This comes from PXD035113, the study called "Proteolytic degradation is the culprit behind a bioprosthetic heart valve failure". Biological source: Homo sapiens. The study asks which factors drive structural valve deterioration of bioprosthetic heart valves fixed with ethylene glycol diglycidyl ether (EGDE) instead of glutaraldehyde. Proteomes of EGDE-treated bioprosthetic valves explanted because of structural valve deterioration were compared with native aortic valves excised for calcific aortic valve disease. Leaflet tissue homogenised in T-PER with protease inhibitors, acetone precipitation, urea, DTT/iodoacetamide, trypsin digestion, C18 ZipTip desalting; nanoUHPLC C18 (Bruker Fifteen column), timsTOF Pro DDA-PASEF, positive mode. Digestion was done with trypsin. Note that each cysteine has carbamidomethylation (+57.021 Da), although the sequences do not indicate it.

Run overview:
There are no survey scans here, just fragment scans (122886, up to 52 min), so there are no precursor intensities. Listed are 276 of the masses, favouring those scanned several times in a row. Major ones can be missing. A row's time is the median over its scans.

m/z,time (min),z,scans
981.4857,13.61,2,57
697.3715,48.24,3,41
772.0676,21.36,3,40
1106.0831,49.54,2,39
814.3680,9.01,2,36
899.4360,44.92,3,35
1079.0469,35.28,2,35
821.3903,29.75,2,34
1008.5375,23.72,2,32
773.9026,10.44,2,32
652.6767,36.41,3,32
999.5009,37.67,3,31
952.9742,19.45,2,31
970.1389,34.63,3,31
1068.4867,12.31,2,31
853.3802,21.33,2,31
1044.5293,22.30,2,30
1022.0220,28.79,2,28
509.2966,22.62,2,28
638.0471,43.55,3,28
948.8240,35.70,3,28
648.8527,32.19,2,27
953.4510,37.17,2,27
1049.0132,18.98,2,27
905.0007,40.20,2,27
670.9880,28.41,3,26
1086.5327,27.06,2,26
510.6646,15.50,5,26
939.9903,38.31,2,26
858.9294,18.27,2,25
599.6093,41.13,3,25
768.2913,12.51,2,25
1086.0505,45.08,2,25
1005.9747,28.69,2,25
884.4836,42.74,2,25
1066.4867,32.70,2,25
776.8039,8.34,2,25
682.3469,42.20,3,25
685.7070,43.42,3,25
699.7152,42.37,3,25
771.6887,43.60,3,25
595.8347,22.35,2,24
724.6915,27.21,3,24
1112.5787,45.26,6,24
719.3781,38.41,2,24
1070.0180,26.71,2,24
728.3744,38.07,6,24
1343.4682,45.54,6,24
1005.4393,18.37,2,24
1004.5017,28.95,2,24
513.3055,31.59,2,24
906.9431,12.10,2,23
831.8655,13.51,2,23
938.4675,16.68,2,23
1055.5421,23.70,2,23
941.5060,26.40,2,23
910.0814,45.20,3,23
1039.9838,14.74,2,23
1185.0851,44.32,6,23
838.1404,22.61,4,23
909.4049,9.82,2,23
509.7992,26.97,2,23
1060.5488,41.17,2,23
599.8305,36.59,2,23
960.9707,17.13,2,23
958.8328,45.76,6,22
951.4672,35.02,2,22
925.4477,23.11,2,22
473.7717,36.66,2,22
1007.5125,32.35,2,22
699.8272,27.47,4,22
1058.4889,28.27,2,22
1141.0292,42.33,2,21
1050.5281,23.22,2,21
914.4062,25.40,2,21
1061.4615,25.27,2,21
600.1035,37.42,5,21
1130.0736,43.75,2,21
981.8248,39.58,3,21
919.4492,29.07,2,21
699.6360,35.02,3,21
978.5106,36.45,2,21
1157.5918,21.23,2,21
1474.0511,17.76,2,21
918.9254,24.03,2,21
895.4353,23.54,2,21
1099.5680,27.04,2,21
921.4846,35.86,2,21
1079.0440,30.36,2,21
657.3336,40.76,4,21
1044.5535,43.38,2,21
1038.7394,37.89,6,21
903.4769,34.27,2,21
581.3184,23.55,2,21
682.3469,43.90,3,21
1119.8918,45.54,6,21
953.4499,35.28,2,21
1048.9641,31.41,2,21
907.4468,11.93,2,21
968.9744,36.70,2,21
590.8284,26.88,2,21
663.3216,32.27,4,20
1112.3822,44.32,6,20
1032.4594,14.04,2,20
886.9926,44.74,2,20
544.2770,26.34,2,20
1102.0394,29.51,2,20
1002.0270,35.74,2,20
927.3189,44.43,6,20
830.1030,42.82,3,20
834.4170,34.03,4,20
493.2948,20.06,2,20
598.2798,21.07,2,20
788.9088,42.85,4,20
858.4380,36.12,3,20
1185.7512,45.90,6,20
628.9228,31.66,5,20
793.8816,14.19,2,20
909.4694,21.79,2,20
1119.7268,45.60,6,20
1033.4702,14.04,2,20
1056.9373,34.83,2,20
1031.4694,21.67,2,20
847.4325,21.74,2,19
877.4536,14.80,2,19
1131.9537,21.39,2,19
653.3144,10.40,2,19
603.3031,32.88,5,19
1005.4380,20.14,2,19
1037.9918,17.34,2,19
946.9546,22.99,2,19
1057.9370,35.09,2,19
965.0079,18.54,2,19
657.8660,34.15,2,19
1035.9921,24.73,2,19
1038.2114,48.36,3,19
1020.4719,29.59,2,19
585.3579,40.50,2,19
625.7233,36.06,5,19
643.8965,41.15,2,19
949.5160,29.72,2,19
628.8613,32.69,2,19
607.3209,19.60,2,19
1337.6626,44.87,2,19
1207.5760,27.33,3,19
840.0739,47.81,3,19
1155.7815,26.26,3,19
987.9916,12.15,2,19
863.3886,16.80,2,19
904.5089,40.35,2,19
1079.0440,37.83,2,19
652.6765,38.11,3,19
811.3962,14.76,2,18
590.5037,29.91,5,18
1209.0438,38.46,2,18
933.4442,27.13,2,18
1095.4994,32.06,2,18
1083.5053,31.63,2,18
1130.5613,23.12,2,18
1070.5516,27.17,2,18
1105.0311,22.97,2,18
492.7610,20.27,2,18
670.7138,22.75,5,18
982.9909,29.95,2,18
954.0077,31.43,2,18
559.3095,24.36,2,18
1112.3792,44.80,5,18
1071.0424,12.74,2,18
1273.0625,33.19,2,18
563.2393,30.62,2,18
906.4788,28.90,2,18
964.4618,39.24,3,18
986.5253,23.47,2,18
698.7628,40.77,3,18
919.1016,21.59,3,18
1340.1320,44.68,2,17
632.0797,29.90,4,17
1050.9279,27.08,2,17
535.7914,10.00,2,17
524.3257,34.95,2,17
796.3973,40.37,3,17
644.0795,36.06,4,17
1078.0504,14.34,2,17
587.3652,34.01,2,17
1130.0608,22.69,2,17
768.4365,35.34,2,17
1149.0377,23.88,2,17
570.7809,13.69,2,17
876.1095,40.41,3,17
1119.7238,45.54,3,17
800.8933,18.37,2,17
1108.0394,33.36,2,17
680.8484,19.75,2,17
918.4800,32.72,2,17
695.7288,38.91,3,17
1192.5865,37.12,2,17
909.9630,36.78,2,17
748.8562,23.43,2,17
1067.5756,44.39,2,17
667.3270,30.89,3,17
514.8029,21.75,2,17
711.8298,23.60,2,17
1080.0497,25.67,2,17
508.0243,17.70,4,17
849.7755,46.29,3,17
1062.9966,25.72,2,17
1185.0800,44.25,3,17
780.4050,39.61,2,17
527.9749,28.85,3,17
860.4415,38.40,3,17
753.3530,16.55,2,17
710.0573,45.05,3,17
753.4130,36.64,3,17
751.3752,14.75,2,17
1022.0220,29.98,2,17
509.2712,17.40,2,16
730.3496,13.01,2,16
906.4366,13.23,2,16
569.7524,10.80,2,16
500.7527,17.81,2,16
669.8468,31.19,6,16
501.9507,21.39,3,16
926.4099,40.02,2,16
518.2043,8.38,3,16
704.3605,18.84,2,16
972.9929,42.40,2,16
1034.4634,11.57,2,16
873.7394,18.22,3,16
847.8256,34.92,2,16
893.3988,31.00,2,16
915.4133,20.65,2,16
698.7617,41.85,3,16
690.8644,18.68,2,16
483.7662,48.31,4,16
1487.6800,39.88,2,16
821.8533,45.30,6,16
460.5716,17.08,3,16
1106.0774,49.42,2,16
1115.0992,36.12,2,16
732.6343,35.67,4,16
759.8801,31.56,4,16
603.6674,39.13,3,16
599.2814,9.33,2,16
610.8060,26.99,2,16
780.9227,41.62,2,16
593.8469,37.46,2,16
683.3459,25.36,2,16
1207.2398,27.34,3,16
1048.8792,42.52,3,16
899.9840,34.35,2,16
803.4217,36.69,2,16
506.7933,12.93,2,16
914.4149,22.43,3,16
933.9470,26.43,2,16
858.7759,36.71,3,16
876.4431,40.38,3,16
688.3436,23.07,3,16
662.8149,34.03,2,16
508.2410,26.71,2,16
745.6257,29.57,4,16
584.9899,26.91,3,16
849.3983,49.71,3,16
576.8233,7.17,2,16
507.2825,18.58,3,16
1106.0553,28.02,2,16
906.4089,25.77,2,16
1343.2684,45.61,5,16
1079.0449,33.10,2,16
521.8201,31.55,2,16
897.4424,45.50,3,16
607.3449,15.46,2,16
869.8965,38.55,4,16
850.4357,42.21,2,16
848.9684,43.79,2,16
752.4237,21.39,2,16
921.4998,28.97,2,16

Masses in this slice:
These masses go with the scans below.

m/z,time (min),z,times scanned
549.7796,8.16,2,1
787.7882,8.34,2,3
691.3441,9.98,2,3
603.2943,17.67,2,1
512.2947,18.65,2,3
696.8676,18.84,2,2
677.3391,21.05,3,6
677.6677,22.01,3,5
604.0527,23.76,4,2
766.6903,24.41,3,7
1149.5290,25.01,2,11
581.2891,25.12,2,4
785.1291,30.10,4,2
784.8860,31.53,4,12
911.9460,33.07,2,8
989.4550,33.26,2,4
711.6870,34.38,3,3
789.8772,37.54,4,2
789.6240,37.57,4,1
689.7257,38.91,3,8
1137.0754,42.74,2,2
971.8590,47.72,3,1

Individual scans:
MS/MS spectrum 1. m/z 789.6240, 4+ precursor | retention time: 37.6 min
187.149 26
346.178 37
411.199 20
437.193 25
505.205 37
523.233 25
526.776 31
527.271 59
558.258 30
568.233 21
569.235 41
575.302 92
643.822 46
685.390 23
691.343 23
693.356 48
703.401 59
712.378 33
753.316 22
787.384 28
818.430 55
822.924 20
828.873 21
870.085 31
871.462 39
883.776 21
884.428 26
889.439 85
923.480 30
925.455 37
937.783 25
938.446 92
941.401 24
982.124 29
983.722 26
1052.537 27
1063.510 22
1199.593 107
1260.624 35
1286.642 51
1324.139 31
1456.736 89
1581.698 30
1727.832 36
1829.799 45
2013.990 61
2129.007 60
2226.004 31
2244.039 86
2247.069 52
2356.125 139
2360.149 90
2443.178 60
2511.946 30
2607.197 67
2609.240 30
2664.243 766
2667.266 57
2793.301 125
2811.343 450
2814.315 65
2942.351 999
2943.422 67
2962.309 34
Top hit: unidentified

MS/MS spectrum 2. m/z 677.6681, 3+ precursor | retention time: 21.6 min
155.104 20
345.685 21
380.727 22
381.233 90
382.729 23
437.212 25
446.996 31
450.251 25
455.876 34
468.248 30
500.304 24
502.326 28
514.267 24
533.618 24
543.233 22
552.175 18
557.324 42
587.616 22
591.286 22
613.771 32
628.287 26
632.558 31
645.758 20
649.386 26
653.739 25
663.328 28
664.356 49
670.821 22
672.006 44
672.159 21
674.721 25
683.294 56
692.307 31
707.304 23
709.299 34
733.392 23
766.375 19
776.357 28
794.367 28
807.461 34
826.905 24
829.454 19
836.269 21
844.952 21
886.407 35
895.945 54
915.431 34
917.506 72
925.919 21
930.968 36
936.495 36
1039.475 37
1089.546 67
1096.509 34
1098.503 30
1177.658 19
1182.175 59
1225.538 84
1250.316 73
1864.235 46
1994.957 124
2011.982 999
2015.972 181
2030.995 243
Top hit: QLKEHAVEGDCDFQ[+0.9840]LLK
ID confidence: more likely than not, 70%
Lower-ranked matches: -
Assignments: y4 502.326 | y5 649.386 | y8 1039.475 | y9 1096.509 | y10 1225.538 | b8++ 468.248 | b15++ 886.407 | b6-NH3++ 345.685 | b10-H2O 1089.546 | b12-NH3++ 683.294 | parent 2030.995

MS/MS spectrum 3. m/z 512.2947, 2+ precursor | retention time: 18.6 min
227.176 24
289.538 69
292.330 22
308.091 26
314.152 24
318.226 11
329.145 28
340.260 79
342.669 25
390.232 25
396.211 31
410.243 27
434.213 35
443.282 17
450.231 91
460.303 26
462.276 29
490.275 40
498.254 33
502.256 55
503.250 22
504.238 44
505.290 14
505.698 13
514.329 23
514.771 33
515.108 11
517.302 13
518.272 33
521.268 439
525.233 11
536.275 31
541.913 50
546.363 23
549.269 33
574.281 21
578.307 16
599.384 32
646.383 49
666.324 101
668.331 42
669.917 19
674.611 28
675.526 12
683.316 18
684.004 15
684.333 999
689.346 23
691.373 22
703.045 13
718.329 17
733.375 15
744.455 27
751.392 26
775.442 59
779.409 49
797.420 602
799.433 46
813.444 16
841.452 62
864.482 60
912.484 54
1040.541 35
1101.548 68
Top hit: LLLYQLFN
ID confidence: more likely than not, 75%
Lower-ranked matches: -
Assignments: y4 521.268 | y5 684.333 | y6 797.420 | b2 227.176 | b3 340.260 | b6 744.455 | y4-NH3 504.238

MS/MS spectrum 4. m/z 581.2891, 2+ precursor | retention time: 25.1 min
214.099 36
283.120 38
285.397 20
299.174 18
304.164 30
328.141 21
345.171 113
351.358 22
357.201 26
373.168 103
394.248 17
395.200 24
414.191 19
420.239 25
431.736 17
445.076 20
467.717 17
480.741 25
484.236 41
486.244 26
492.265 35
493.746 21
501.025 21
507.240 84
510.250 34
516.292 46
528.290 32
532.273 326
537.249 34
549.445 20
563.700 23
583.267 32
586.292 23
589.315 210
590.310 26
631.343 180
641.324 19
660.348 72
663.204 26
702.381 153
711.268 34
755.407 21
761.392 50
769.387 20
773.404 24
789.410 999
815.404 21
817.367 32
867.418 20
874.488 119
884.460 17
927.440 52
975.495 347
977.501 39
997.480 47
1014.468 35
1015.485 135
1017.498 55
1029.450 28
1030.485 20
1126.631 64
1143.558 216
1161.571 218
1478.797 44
Top hit: WWSAVVEER
ID confidence: almost certain, 99%
Lower-ranked matches: -
Assignments: y2 304.164 | y4 532.273 | y5 631.343 | y6 702.381 | y7 789.410 | y8 975.495 | b2 373.168 | a2 345.171 | parent 1161.571

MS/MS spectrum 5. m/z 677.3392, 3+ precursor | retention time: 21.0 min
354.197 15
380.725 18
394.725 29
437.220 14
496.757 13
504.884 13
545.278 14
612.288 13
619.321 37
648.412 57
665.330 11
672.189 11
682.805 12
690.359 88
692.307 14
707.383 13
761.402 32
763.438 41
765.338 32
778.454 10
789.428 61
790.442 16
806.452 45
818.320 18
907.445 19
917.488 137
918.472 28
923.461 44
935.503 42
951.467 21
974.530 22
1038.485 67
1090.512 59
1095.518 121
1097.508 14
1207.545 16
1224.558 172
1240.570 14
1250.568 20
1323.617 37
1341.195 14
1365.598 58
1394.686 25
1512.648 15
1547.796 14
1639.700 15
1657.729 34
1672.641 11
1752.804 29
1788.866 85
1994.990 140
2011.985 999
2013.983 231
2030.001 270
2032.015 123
Top hit: QLKEHAVEGDCDFQLLK
ID confidence: almost certain, 99%
Lower-ranked matches: -
Assignments: y5 648.412 | y6 763.438 | y7 923.461 | y8 1038.485 | y9 1095.518 | y10 1224.558 | y11 1323.617 | y12 1394.686 | y15 1788.866 | y16++ 951.467 | b6 707.383 | b6++ 354.197 | b7 806.452 | b8 935.503 | b9++ 496.757 | b13++ 765.338 | b14 1657.729 | y10-NH3 1207.545 | b5-NH3 619.321 | b6-NH3 690.359 | b7-NH3 789.428 | b7-H2O++ 394.725 | b8-H2O 917.488 | b8-NH3 918.472 | b10-NH3 1090.512 | b10-H2O++ 545.278 | b11-NH3 1250.568 | b12-NH3 1365.598 | b12-H2O++ 682.805 | b13-NH3 1512.648 | b14-H2O 1639.700 | b15-H2O 1752.804 | a7 778.454 | parent 2030.001

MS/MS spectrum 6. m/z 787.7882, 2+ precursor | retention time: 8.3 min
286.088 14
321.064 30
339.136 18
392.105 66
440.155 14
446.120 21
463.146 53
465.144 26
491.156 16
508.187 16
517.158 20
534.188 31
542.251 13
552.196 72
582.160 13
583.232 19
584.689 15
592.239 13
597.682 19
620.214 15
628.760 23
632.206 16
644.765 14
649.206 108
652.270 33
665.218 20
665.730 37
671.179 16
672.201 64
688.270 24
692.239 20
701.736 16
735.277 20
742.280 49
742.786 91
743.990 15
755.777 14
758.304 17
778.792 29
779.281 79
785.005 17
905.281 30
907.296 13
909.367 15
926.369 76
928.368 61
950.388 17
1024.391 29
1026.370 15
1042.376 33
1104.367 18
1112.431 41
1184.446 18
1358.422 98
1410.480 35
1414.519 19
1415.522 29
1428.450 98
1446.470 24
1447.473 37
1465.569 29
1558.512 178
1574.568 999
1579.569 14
Top hit: CCAAADPHECYAK + a sodium ion in place of a proton (+21.982 Da) (site open)
ID confidence: highly likely, 90%
Lower-ranked matches: -
Assignments: y7 926.369 | y9 1112.431 | y10++ 592.239 | y12 1414.519 | b2 321.064 | b3 392.105 | b4 463.146 | b5 534.188 | b6 649.206 | b10++ 597.682 | b12 1428.450 | y7-NH3 909.367 | y8-NH3 1024.391 | y10-H2O++ 583.232 | b12-H2O 1410.480 | parent-H2O++ 778.792 | parent-NH3++ 779.281 | parent 1574.568 | y12 isotope 1415.522

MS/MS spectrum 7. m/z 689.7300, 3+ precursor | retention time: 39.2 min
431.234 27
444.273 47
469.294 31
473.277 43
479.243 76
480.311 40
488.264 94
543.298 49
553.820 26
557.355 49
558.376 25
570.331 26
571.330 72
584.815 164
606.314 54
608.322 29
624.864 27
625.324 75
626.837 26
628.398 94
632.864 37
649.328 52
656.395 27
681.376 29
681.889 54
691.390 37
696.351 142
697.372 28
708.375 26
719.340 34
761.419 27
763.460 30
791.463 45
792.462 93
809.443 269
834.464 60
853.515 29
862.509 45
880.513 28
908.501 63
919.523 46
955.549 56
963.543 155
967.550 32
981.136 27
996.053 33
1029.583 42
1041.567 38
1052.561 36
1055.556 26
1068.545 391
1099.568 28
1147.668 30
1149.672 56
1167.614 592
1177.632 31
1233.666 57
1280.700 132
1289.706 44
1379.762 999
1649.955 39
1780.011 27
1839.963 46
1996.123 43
Top hit: no peptide assigned

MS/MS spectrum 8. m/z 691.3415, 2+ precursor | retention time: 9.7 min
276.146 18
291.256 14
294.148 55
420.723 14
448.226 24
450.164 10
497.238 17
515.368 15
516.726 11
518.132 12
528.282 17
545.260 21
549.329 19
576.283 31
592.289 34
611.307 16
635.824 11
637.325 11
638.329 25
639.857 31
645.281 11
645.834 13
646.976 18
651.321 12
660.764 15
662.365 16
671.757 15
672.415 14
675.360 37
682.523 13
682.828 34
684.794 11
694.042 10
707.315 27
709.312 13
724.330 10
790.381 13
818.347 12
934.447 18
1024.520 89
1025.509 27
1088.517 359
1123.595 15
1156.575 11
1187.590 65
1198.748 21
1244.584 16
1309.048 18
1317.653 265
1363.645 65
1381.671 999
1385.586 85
Top hit: HGVPGQVDAAM[+15.9949]AGR
ID confidence: highly likely, 90%
Lower-ranked matches: -
Assignments: y6 592.289 | y7 707.315 | y9 934.447 | y11 1088.517 | y12 1187.590 | y13 1244.584 | b5 448.226 | b6 576.283 | b7 675.360 | b8 790.381 | y11-CH4SO 1024.520 | b3-H2O 276.146 | parent-NH3++ 682.828 | parent 1381.671 | internal PGQVD 497.238

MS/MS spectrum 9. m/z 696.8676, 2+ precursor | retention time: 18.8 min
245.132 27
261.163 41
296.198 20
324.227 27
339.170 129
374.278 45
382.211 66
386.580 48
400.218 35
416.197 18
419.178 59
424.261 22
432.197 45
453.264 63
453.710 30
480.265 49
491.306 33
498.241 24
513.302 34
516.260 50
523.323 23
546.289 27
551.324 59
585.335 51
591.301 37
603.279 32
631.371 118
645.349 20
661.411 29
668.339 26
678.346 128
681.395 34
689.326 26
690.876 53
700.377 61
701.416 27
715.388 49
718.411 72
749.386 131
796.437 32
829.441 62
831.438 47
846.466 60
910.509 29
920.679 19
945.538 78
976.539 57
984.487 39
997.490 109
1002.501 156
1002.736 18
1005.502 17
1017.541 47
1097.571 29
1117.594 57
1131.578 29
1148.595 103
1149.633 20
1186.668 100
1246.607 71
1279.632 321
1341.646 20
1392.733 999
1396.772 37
Top hit: IMGDKVASEALMK
ID confidence: almost certain, 99%
Lower-ranked matches: -
Assignments: y6 678.346 | y7 749.386 | y9 976.539 | y10++ 546.289 | y11 1148.595 | y12 1279.632 | b2 245.132 | b7 715.388 | b10 1002.501 | b12 1246.607 | y8-NH3 831.438 | y9-NH3++ 480.265 | y11-NH3 1131.578 | b10-H2O 984.487 | b11-H2O 1097.571 | internal GDKV 400.218

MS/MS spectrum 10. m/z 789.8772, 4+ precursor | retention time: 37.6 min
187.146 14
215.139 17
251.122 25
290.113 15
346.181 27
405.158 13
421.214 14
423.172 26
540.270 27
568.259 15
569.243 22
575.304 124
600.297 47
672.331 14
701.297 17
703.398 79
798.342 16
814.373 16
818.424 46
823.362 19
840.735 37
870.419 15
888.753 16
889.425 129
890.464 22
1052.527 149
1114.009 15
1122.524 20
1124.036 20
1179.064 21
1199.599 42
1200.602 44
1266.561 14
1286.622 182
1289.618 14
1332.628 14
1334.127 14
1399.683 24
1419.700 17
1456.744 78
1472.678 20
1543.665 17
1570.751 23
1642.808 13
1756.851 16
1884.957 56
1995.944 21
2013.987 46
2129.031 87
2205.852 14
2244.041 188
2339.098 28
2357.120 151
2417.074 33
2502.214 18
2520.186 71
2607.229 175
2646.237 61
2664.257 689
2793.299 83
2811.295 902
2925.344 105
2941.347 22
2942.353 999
Top hit: TLMFGSYLDDEKNWGLSFYADKPETTK
ID confidence: almost certain, 99%
Lower-ranked matches: -
Assignments: y5 575.304 | y6 703.398 | y7 818.424 | y9 1052.527 | y10 1199.599 | y10++ 600.297 | y11 1286.622 | y13 1456.744 | y14 1642.808 | y15 1756.851 | y16 1884.957 | y17 2013.987 | y18 2129.031 | y19 2244.041 | y19++ 1122.524 | y20 2357.120 | y20++ 1179.064 | y21 2520.186 | y21+++ 840.735 | y22 2607.229 | y23 2664.257 | y23++ 1332.628 | y23+++ 888.753 | y24 2811.295 | y25 2942.353 | b2 215.139 | b3 346.181 | y15-NH3++ 870.419 | y19-NH3++ 1114.009 | y23-H2O 2646.237 | y24-H2O 2793.299 | y25-NH3 2925.344 | a2 187.146 | internal MFGS 423.172 | y10 isotope 1200.602

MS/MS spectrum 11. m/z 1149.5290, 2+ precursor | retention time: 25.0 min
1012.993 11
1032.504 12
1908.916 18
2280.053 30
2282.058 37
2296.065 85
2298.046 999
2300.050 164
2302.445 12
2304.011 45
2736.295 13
Top hit: unassigned

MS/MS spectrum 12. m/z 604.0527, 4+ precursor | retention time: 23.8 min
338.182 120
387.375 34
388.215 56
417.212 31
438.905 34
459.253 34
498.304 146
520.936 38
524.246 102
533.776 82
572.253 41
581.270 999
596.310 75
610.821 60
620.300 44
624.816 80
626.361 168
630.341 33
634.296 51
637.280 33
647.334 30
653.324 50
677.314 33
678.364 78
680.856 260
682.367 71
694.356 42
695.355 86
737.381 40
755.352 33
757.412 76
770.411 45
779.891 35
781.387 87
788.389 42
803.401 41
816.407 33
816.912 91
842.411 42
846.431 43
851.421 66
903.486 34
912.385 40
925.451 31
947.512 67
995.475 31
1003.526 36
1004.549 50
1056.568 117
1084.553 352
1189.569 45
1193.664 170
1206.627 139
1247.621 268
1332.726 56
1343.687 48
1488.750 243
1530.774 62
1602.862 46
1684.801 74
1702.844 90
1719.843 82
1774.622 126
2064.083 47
Top hit: RLIDQYGTHYLQSGSLGGEYR
ID confidence: almost certain, 99%
Lower-ranked matches: -
Assignments: y2 338.182 | y4 524.246 | y5 581.270 | y6 694.356 | y7 781.387 | y9 925.451 | b4 498.304 | b5 626.361 | b8 947.512 | b9 1084.553 | b10 1247.621 | b11++ 680.856 | b12 1488.750 | b13++ 788.389 | b14++ 816.912 | b15 1719.843 | y6-NH3 677.314 | b9-H2O++ 533.776 | b11-NH3 1343.687 | b13-NH3++ 779.891 | b15-NH3 1702.844 | b15-H2O++ 851.421

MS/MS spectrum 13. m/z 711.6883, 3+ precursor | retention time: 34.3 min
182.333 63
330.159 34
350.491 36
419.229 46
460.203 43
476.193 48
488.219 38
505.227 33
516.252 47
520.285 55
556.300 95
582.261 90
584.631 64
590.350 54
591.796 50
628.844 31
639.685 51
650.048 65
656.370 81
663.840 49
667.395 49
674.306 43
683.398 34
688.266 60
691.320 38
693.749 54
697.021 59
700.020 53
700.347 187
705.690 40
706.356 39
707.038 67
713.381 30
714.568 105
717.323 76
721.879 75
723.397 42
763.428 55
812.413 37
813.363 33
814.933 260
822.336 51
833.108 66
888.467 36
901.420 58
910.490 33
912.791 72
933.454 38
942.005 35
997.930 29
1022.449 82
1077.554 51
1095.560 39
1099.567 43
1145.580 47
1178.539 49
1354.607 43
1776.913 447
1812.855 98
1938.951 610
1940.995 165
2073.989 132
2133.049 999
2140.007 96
Top hit: GHYFWMLSPFSPPSPARR
ID confidence: highly likely, 90%
Lower-ranked matches: -
Assignments: y6 683.398 | y10++ 556.300 | y12++ 656.370 | y13++ 721.879 | y14++ 814.933 | y15++ 888.467 | y16 1938.951 | b4 505.227 | b6 822.336 | b8 1022.449 | y7-NH3 763.428 | y13-NH3++ 713.381 | a3 330.159 | parent-H2O+++ 705.690 | parent 2133.049

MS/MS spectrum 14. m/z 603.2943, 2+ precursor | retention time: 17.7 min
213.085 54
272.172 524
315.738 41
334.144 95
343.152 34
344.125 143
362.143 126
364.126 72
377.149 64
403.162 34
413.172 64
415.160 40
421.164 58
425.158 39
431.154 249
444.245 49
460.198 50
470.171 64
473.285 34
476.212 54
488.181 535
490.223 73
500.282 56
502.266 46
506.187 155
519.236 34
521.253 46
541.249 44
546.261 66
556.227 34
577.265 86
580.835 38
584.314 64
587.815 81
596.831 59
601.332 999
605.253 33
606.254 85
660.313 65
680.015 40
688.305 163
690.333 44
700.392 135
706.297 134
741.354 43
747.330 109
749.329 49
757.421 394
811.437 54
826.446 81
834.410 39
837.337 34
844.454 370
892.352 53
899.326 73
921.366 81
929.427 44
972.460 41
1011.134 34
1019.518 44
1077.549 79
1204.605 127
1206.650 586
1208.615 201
Top hit: ES[-18.0106]YSGVTLDPR
ID confidence: about even, 55%
Lower-ranked matches: E[-18.0106]SYSGVTLDPR (less likely, 35%)
The doubt is over which residue is modified.
Assignments for the first candidate: y2 272.172 | y4 500.282 | y5 601.332 | y6 700.392 | y7 757.421 | y8 844.454 | b5 506.187 | b6 605.253 | b7 706.297 | y5-NH3 584.314 | y8-H2O 826.446 | b3-H2O 344.125 | b4-H2O 431.154 | b5-H2O 488.181 | b7-H2O 688.305 | a3 334.144 | a6 577.265 | internal DP 213.085

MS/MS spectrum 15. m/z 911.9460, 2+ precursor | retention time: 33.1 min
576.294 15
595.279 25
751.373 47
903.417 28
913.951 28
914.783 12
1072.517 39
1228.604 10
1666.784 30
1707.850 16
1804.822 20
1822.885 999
Top hit: RDWHGVPGQVDAAMAGR
ID confidence: highly likely, 90%
Lower-ranked matches: -
Assignments: y6 576.294 | y11 1072.517 | y13 1228.604 | y16 1666.784 | b4 595.279 | b6 751.373 | parent-NH3++ 903.417 | parent 1822.885

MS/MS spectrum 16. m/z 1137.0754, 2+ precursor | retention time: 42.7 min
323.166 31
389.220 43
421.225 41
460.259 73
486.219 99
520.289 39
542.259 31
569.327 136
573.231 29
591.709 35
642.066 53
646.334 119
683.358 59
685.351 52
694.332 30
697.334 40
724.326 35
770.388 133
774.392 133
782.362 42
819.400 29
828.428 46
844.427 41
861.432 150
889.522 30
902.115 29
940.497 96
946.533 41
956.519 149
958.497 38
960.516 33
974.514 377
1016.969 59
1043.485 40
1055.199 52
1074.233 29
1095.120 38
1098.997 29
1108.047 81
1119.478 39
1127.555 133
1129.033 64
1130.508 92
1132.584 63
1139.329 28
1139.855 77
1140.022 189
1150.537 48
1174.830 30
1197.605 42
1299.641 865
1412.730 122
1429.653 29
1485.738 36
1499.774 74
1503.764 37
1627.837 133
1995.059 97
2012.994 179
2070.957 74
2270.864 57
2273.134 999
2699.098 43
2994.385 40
Top hit: FIQAWQSLPDFGISYVM[+15.9949]VR
ID confidence: almost certain, 99%
Lower-ranked matches: -
Assignments: y3 421.225 | y4 520.289 | y5 683.358 | y6 770.388 | y8 940.497 | y11 1299.641 | y12 1412.730 | y13 1499.774 | y14 1627.837 | y17 2012.994 | b3 389.220 | b4 460.259 | b5 646.334 | b6 774.392 | b7 861.432 | b8 974.514 | b13 1503.764 | b13-H2O 1485.738

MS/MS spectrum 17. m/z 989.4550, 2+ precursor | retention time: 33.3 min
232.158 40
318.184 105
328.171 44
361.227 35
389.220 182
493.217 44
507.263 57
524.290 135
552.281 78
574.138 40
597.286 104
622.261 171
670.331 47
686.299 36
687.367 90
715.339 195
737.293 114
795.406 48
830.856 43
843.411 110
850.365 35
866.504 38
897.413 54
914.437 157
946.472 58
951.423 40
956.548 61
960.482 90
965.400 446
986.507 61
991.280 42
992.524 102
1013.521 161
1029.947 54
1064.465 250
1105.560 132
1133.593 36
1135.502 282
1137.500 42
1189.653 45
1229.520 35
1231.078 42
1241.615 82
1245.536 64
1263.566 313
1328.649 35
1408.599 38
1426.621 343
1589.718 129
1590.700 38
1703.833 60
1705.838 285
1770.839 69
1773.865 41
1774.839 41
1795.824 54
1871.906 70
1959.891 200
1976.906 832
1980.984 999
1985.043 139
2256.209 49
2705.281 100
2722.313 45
Top hit: GFLAYYQAVDLDECASR
ID confidence: almost certain, 99%
Lower-ranked matches: -
Assignments: y4 493.217 | y5 622.261 | y6 737.293 | y7 850.365 | y8 965.400 | y9 1064.465 | y10 1135.502 | y11 1263.566 | y12 1426.621 | y13 1589.718 | y14++ 830.856 | b3 318.184 | b4 389.220 | b5 552.281 | b6 715.339 | b7 843.411 | b8 914.437 | b9 1013.521 | b11 1241.615 | y11-H2O 1245.536 | y12-H2O 1408.599 | b8-NH3 897.413 | a5 524.290

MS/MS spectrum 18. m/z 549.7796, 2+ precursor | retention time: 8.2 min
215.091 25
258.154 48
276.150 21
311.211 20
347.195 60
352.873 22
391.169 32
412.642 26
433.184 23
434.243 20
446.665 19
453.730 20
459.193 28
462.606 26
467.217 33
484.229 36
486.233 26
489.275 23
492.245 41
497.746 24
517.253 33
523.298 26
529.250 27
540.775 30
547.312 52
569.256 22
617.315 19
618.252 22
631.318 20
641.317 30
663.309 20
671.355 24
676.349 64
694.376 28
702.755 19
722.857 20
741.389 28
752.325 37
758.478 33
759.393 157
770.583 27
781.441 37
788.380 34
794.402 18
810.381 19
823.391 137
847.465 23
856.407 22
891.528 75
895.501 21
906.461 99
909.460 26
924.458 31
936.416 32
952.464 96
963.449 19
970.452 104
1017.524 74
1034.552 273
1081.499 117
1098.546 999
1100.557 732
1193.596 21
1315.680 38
Top hit: KFM[+15.9949]ETVAEK
ID confidence: more likely than not, 65%
Lower-ranked matches: -
Assignments: y2 276.150 | y3 347.195 | y5 547.312 | y6 676.349 | y8 970.452 | b7 823.391 | parent-H2O++ 540.775 | parent 1098.546

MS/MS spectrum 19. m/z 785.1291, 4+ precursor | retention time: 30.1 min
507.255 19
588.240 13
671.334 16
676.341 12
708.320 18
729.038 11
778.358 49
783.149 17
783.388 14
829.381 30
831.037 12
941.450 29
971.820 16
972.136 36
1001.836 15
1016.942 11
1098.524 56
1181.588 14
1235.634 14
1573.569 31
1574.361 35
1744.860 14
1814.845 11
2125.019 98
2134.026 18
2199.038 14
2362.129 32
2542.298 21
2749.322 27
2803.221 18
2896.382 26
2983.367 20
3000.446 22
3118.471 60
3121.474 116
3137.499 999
Top hit: HSTIFENLAN[+0.9840]KADRDQYELLCLDNTR
ID confidence: highly likely, 85%
Lower-ranked matches: -
Assignments: y6 778.358 | y15++ 941.450 | y17 2125.019 | y18++ 1098.524 | y24+++ 971.820 | y25 3000.446 | b7 829.381 | b9++ 507.255 | b18 2134.026 | y24-NH3 2896.382 | y25-NH3 2983.367

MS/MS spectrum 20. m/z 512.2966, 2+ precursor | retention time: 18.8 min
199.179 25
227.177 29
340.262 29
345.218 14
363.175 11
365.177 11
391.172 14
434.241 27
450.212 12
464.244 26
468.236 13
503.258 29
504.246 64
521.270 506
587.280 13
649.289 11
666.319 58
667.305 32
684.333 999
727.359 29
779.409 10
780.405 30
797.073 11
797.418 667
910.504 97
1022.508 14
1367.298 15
Top hit: LLLYQLFN
ID confidence: almost certain, 99%
Lower-ranked matches: -
Assignments: y4 521.270 | y5 684.333 | y6 797.418 | y7 910.504 | b2 227.177 | b3 340.262 | y4-H2O 503.258 | y4-NH3 504.246 | y5-NH3 667.305 | y6-NH3 780.405 | a2 199.179

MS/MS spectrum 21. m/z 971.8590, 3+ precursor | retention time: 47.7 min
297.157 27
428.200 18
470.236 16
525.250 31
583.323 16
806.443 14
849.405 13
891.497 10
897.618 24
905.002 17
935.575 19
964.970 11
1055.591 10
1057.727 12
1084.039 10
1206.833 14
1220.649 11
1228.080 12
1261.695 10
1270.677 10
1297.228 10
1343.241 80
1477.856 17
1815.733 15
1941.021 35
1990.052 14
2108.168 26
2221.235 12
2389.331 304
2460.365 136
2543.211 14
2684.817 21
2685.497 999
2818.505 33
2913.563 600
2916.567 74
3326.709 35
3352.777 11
Top hit: PMPQAPALWIETTAYALLHLLLHEGK
ID confidence: highly likely, 90%
Lower-ranked matches: -
Assignments: y4 470.236 | y5 583.323 | y13 1477.856 | y16++ 905.002 | y18 2108.168 | y19 2221.235 | y21 2389.331 | y22 2460.365 | y24 2685.497 | y24++ 1343.241 | b5 525.250 | parent 2913.563 | internal PQA 297.157 | internal MPQA 428.200

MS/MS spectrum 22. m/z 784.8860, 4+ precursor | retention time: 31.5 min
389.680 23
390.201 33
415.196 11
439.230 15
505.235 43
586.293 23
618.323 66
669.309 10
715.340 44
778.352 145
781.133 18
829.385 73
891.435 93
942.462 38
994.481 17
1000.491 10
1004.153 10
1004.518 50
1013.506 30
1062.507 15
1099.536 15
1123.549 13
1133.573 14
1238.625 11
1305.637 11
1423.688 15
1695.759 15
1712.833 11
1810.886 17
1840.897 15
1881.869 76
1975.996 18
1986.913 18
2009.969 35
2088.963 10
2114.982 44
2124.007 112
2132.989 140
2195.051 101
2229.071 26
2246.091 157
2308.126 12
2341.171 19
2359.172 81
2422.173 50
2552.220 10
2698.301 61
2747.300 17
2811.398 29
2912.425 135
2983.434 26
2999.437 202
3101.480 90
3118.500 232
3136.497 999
Compared with scan 19, the neutral mass is about 0.97 Da lighter. Shared peaks include scan 19's b7 and y6. Shifted by that mass: that scan's y17 to 2124.007, y25 to 2999.437.
Top hit: HSTIFENLANKADRDQYELLCLDNTR
ID confidence: almost certain, 99%
Lower-ranked matches: -
Assignments: y4 505.235 | y5 618.323 | y6 778.352 | y6++ 389.680 | y7 891.435 | y8 1004.518 | y9 1133.573 | y15 1881.869 | y16 2009.969 | y17 2124.007 | y17++ 1062.507 | y18 2195.051 | y19 2308.126 | y20 2422.173 | y22 2698.301 | y23 2811.398 | y24 2912.425 | y25 2999.437 | y25+++ 1000.491 | b4 439.230 | b5 586.293 | b6 715.340 | b7 829.385 | b7++ 415.196 | b8 942.462 | b9 1013.506 | b15 1712.833 | b16 1840.897 | b18 2132.989 | b19 2246.091 | b19++ 1123.549 | b20 2359.172 | b23 2747.300 | b11-NH3 1238.625 | b13-H2O 1423.688 | b17-NH3 1986.913 | b18-H2O 2114.982 | b19-NH3 2229.071 | b20-H2O 2341.171 | parent 3136.497 | internal IFE 390.201

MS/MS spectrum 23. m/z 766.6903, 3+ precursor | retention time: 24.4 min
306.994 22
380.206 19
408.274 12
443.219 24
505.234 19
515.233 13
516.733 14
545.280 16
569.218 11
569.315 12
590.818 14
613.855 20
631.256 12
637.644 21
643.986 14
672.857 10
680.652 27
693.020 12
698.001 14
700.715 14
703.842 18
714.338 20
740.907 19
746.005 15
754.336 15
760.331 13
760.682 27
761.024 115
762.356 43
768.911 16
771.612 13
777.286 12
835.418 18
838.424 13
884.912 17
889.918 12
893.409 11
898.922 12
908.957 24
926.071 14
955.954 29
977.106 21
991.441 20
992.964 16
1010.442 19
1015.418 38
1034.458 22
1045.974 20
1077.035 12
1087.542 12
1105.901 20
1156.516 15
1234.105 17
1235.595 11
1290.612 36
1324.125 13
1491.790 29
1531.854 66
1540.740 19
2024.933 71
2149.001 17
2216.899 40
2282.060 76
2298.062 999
Top hit: CLNNQ[+0.9840]QLHFLHIGSCQDGR
ID confidence: less likely, 35%
Lower-ranked matches: CLNN[+0.9840]QQLHFLHIGSCQDGR (less likely, 15%)
The doubt is over which residue is modified.
Assignments for the first candidate: y9++ 515.233 | y15++ 898.922 | y16++ 955.954 | y17 2024.933 | b5 631.256 | b8++ 505.234 | b9 1156.516 | b11++ 703.842 | y15-H2O++ 889.918 | b8-H2O 991.441 | parent-H2O+++ 760.682 | parent-NH3+++ 761.024 | parent 2298.062

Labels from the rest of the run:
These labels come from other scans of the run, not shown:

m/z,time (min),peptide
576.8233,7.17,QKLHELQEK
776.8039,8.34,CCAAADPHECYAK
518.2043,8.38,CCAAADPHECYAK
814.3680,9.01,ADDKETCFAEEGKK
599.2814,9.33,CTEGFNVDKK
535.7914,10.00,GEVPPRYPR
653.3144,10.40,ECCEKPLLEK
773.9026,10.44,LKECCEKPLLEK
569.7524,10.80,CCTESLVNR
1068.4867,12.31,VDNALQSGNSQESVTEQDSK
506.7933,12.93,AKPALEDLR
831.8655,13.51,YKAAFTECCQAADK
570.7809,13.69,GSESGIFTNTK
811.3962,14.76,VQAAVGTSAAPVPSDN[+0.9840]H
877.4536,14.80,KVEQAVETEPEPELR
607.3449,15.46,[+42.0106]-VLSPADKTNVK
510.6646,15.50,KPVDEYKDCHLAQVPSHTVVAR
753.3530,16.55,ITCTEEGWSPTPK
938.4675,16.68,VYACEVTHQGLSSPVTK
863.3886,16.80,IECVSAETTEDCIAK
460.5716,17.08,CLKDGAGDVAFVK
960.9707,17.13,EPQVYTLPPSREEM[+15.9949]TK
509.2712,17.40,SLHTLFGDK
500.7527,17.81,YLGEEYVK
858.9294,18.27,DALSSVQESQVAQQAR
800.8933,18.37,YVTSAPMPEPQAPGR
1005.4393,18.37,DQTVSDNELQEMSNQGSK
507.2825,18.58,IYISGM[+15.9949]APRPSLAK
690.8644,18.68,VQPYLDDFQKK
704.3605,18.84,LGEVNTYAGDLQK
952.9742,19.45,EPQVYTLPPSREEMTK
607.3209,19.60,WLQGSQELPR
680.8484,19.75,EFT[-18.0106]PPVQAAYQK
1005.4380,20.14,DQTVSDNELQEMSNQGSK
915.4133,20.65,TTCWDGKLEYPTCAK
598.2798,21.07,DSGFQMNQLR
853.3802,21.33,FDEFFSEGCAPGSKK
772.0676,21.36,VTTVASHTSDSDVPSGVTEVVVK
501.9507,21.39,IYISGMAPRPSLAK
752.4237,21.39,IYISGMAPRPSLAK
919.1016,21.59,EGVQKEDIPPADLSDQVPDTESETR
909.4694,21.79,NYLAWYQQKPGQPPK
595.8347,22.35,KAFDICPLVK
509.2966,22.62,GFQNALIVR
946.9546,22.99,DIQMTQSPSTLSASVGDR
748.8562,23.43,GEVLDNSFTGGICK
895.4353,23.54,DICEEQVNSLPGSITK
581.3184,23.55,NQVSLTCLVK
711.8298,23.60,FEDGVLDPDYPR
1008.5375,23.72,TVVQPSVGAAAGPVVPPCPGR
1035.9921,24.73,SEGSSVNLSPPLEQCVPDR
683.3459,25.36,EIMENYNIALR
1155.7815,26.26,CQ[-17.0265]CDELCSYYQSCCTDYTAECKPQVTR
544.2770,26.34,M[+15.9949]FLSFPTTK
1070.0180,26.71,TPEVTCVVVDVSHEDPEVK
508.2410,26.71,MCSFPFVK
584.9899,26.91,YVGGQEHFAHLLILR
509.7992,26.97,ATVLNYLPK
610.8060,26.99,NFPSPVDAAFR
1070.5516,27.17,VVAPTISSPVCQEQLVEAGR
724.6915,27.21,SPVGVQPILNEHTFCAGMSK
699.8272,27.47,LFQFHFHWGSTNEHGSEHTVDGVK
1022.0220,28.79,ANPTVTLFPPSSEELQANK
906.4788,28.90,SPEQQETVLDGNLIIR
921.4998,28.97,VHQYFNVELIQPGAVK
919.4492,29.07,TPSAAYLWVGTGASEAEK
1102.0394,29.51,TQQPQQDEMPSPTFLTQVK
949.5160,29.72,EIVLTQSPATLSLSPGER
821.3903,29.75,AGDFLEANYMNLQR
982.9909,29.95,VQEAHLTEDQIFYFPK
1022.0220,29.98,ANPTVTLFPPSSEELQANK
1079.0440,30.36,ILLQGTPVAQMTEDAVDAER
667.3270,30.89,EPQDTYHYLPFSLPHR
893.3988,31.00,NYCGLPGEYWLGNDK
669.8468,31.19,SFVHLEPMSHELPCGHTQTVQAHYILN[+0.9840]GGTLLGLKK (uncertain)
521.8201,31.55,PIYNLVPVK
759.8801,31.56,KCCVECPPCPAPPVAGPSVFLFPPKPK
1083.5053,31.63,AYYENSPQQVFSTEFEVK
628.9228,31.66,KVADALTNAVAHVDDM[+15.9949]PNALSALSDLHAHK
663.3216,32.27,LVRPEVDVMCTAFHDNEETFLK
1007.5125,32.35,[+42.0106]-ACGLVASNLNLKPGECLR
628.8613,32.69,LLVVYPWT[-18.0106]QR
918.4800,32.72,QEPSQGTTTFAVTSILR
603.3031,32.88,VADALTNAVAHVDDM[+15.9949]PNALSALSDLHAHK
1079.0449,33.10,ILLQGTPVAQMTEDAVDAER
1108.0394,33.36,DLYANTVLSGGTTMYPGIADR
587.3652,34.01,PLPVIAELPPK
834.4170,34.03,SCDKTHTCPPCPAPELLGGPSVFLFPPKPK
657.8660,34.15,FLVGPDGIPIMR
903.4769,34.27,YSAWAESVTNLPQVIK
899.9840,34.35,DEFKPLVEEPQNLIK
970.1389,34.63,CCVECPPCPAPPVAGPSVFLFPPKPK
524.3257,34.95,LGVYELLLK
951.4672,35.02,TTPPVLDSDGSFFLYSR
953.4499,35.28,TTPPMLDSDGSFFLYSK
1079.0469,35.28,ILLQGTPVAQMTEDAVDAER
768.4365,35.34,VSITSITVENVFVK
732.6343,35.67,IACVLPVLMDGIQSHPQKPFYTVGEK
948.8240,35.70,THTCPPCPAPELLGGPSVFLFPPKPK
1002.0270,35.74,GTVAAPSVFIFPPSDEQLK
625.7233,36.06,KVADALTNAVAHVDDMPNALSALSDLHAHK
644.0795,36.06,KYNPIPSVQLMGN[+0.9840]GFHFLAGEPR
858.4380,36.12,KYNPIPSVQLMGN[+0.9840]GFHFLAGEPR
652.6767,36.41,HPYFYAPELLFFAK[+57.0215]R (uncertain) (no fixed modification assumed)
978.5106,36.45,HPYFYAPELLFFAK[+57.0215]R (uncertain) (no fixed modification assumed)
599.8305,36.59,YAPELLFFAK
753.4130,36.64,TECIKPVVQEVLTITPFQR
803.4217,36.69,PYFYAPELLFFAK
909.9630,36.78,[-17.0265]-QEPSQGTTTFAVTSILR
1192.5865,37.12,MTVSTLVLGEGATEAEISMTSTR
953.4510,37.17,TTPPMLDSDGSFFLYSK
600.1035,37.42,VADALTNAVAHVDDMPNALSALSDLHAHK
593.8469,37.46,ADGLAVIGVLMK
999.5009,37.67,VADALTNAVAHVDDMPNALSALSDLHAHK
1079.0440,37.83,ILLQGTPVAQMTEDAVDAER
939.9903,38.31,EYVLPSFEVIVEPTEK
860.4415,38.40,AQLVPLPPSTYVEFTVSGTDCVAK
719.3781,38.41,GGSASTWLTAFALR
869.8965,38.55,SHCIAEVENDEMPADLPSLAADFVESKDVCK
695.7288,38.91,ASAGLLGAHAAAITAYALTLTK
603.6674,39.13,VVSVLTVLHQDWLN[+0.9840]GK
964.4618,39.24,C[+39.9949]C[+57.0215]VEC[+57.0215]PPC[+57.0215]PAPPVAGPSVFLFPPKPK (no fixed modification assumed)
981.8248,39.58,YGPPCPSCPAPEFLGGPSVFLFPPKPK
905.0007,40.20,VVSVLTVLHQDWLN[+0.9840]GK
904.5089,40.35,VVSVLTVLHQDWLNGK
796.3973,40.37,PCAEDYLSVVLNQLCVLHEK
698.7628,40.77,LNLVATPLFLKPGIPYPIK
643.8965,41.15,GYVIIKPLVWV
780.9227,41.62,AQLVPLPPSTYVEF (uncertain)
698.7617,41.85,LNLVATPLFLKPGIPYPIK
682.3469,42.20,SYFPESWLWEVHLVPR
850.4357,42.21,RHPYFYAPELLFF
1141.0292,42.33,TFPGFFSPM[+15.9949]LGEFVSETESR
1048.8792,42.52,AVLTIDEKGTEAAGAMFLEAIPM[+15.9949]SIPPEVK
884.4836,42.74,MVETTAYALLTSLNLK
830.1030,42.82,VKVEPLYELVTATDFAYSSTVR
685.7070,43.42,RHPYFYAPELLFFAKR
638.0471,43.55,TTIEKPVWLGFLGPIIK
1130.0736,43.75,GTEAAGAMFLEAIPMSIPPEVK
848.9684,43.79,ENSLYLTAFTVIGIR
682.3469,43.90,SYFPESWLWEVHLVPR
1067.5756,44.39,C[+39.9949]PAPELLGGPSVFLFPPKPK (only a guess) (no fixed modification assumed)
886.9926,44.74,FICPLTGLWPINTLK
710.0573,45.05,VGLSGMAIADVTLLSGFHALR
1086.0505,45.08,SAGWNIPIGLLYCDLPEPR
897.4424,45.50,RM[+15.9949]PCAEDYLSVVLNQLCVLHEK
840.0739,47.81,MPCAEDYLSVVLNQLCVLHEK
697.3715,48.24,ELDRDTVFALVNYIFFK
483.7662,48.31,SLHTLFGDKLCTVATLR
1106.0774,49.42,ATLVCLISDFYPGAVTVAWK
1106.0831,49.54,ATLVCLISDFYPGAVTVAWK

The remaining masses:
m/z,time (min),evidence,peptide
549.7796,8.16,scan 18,KFM[+15.9949]ETVAEK (uncertain)
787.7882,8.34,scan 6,CCAAADPHECYAK with a sodium ion in place of a proton (+21.982 Da); the site is not settled
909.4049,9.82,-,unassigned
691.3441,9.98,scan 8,HGVPGQVDAAM[+15.9949]AGR
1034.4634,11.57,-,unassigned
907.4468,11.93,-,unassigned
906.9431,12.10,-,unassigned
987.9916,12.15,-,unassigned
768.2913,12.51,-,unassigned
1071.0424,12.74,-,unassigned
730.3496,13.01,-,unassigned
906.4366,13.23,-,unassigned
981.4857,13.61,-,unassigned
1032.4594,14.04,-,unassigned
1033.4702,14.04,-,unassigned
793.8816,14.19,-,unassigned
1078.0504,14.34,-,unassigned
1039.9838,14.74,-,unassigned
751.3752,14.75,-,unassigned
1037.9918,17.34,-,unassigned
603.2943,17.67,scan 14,ES[-18.0106]YSGVTLDPR (site uncertain)
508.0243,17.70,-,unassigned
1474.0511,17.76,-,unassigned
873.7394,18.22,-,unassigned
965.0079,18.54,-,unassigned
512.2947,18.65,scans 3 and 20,LLLYQLFN
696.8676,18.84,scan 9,IMGDKVASEALMK
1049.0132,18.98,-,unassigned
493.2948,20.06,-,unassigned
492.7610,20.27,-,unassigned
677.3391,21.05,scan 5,QLKEHAVEGDCDFQLLK
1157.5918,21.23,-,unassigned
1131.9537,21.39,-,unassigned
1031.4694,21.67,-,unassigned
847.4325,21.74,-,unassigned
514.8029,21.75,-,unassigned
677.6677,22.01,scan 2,QLKEHAVEGDCDFQ[+0.9840]LLK (uncertain)
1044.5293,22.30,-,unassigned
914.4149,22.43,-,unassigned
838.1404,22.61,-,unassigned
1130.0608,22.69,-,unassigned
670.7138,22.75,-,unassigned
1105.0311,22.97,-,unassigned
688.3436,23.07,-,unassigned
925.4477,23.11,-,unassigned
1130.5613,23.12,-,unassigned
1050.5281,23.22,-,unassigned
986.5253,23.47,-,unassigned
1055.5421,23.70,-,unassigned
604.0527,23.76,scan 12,RLIDQYGTHYLQSGSLGGEYR
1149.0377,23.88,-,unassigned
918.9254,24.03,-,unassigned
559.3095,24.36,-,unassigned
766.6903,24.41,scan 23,CLNNQ[+0.9840]QLHFLHIGSCQDGR (only a guess)
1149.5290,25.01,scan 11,unassigned
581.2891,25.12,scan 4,WWSAVVEER
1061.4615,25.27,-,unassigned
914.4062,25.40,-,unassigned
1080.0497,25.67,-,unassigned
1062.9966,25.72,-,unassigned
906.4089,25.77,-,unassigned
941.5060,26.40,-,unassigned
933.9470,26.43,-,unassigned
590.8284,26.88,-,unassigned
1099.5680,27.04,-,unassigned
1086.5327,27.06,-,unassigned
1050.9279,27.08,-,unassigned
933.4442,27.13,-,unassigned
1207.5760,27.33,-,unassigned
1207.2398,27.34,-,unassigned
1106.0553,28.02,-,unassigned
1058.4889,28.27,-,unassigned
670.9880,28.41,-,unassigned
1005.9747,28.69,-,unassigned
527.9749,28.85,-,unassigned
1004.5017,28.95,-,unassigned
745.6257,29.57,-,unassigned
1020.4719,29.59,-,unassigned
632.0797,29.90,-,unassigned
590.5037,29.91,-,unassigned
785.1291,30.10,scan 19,HSTIFENLAN[+0.9840]KADRDQYELLCLDNTR
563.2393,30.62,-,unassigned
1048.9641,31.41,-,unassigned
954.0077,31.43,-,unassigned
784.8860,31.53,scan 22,HSTIFENLANKADRDQYELLCLDNTR
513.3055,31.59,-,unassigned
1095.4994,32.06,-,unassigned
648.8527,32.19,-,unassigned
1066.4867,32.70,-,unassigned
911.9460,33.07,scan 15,RDWHGVPGQVDAAMAGR
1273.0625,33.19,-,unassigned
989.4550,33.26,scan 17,GFLAYYQAVDLDECASR
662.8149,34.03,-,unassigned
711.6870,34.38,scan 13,GHYFWMLSPFSPPSPARR
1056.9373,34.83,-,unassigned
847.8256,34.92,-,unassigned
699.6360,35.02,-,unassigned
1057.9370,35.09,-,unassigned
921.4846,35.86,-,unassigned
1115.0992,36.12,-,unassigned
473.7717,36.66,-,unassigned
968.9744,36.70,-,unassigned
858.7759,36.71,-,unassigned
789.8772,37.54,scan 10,TLMFGSYLDDEKNWGLSFYADKPETTK
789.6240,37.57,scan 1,unassigned
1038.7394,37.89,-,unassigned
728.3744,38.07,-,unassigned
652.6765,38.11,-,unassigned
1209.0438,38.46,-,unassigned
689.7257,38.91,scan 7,unassigned
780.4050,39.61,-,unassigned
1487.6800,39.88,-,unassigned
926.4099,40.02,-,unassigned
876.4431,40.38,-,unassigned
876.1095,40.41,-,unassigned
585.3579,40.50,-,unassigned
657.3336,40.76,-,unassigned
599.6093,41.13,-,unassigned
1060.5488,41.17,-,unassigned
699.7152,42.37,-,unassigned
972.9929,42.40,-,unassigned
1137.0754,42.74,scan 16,FIQAWQSLPDFGISYVM[+15.9949]VR
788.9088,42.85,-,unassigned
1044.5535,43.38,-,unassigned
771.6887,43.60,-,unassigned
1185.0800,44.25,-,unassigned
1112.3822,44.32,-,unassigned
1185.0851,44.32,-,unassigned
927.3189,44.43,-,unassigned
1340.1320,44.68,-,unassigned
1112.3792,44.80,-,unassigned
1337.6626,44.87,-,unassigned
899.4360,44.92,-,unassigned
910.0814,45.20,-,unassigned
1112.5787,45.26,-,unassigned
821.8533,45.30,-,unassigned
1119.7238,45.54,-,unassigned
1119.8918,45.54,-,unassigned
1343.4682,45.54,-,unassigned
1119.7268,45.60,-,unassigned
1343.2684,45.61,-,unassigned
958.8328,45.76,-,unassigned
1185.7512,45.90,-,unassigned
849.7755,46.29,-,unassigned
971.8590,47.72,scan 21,PMPQAPALWIETTAYALLHLLLHEGK
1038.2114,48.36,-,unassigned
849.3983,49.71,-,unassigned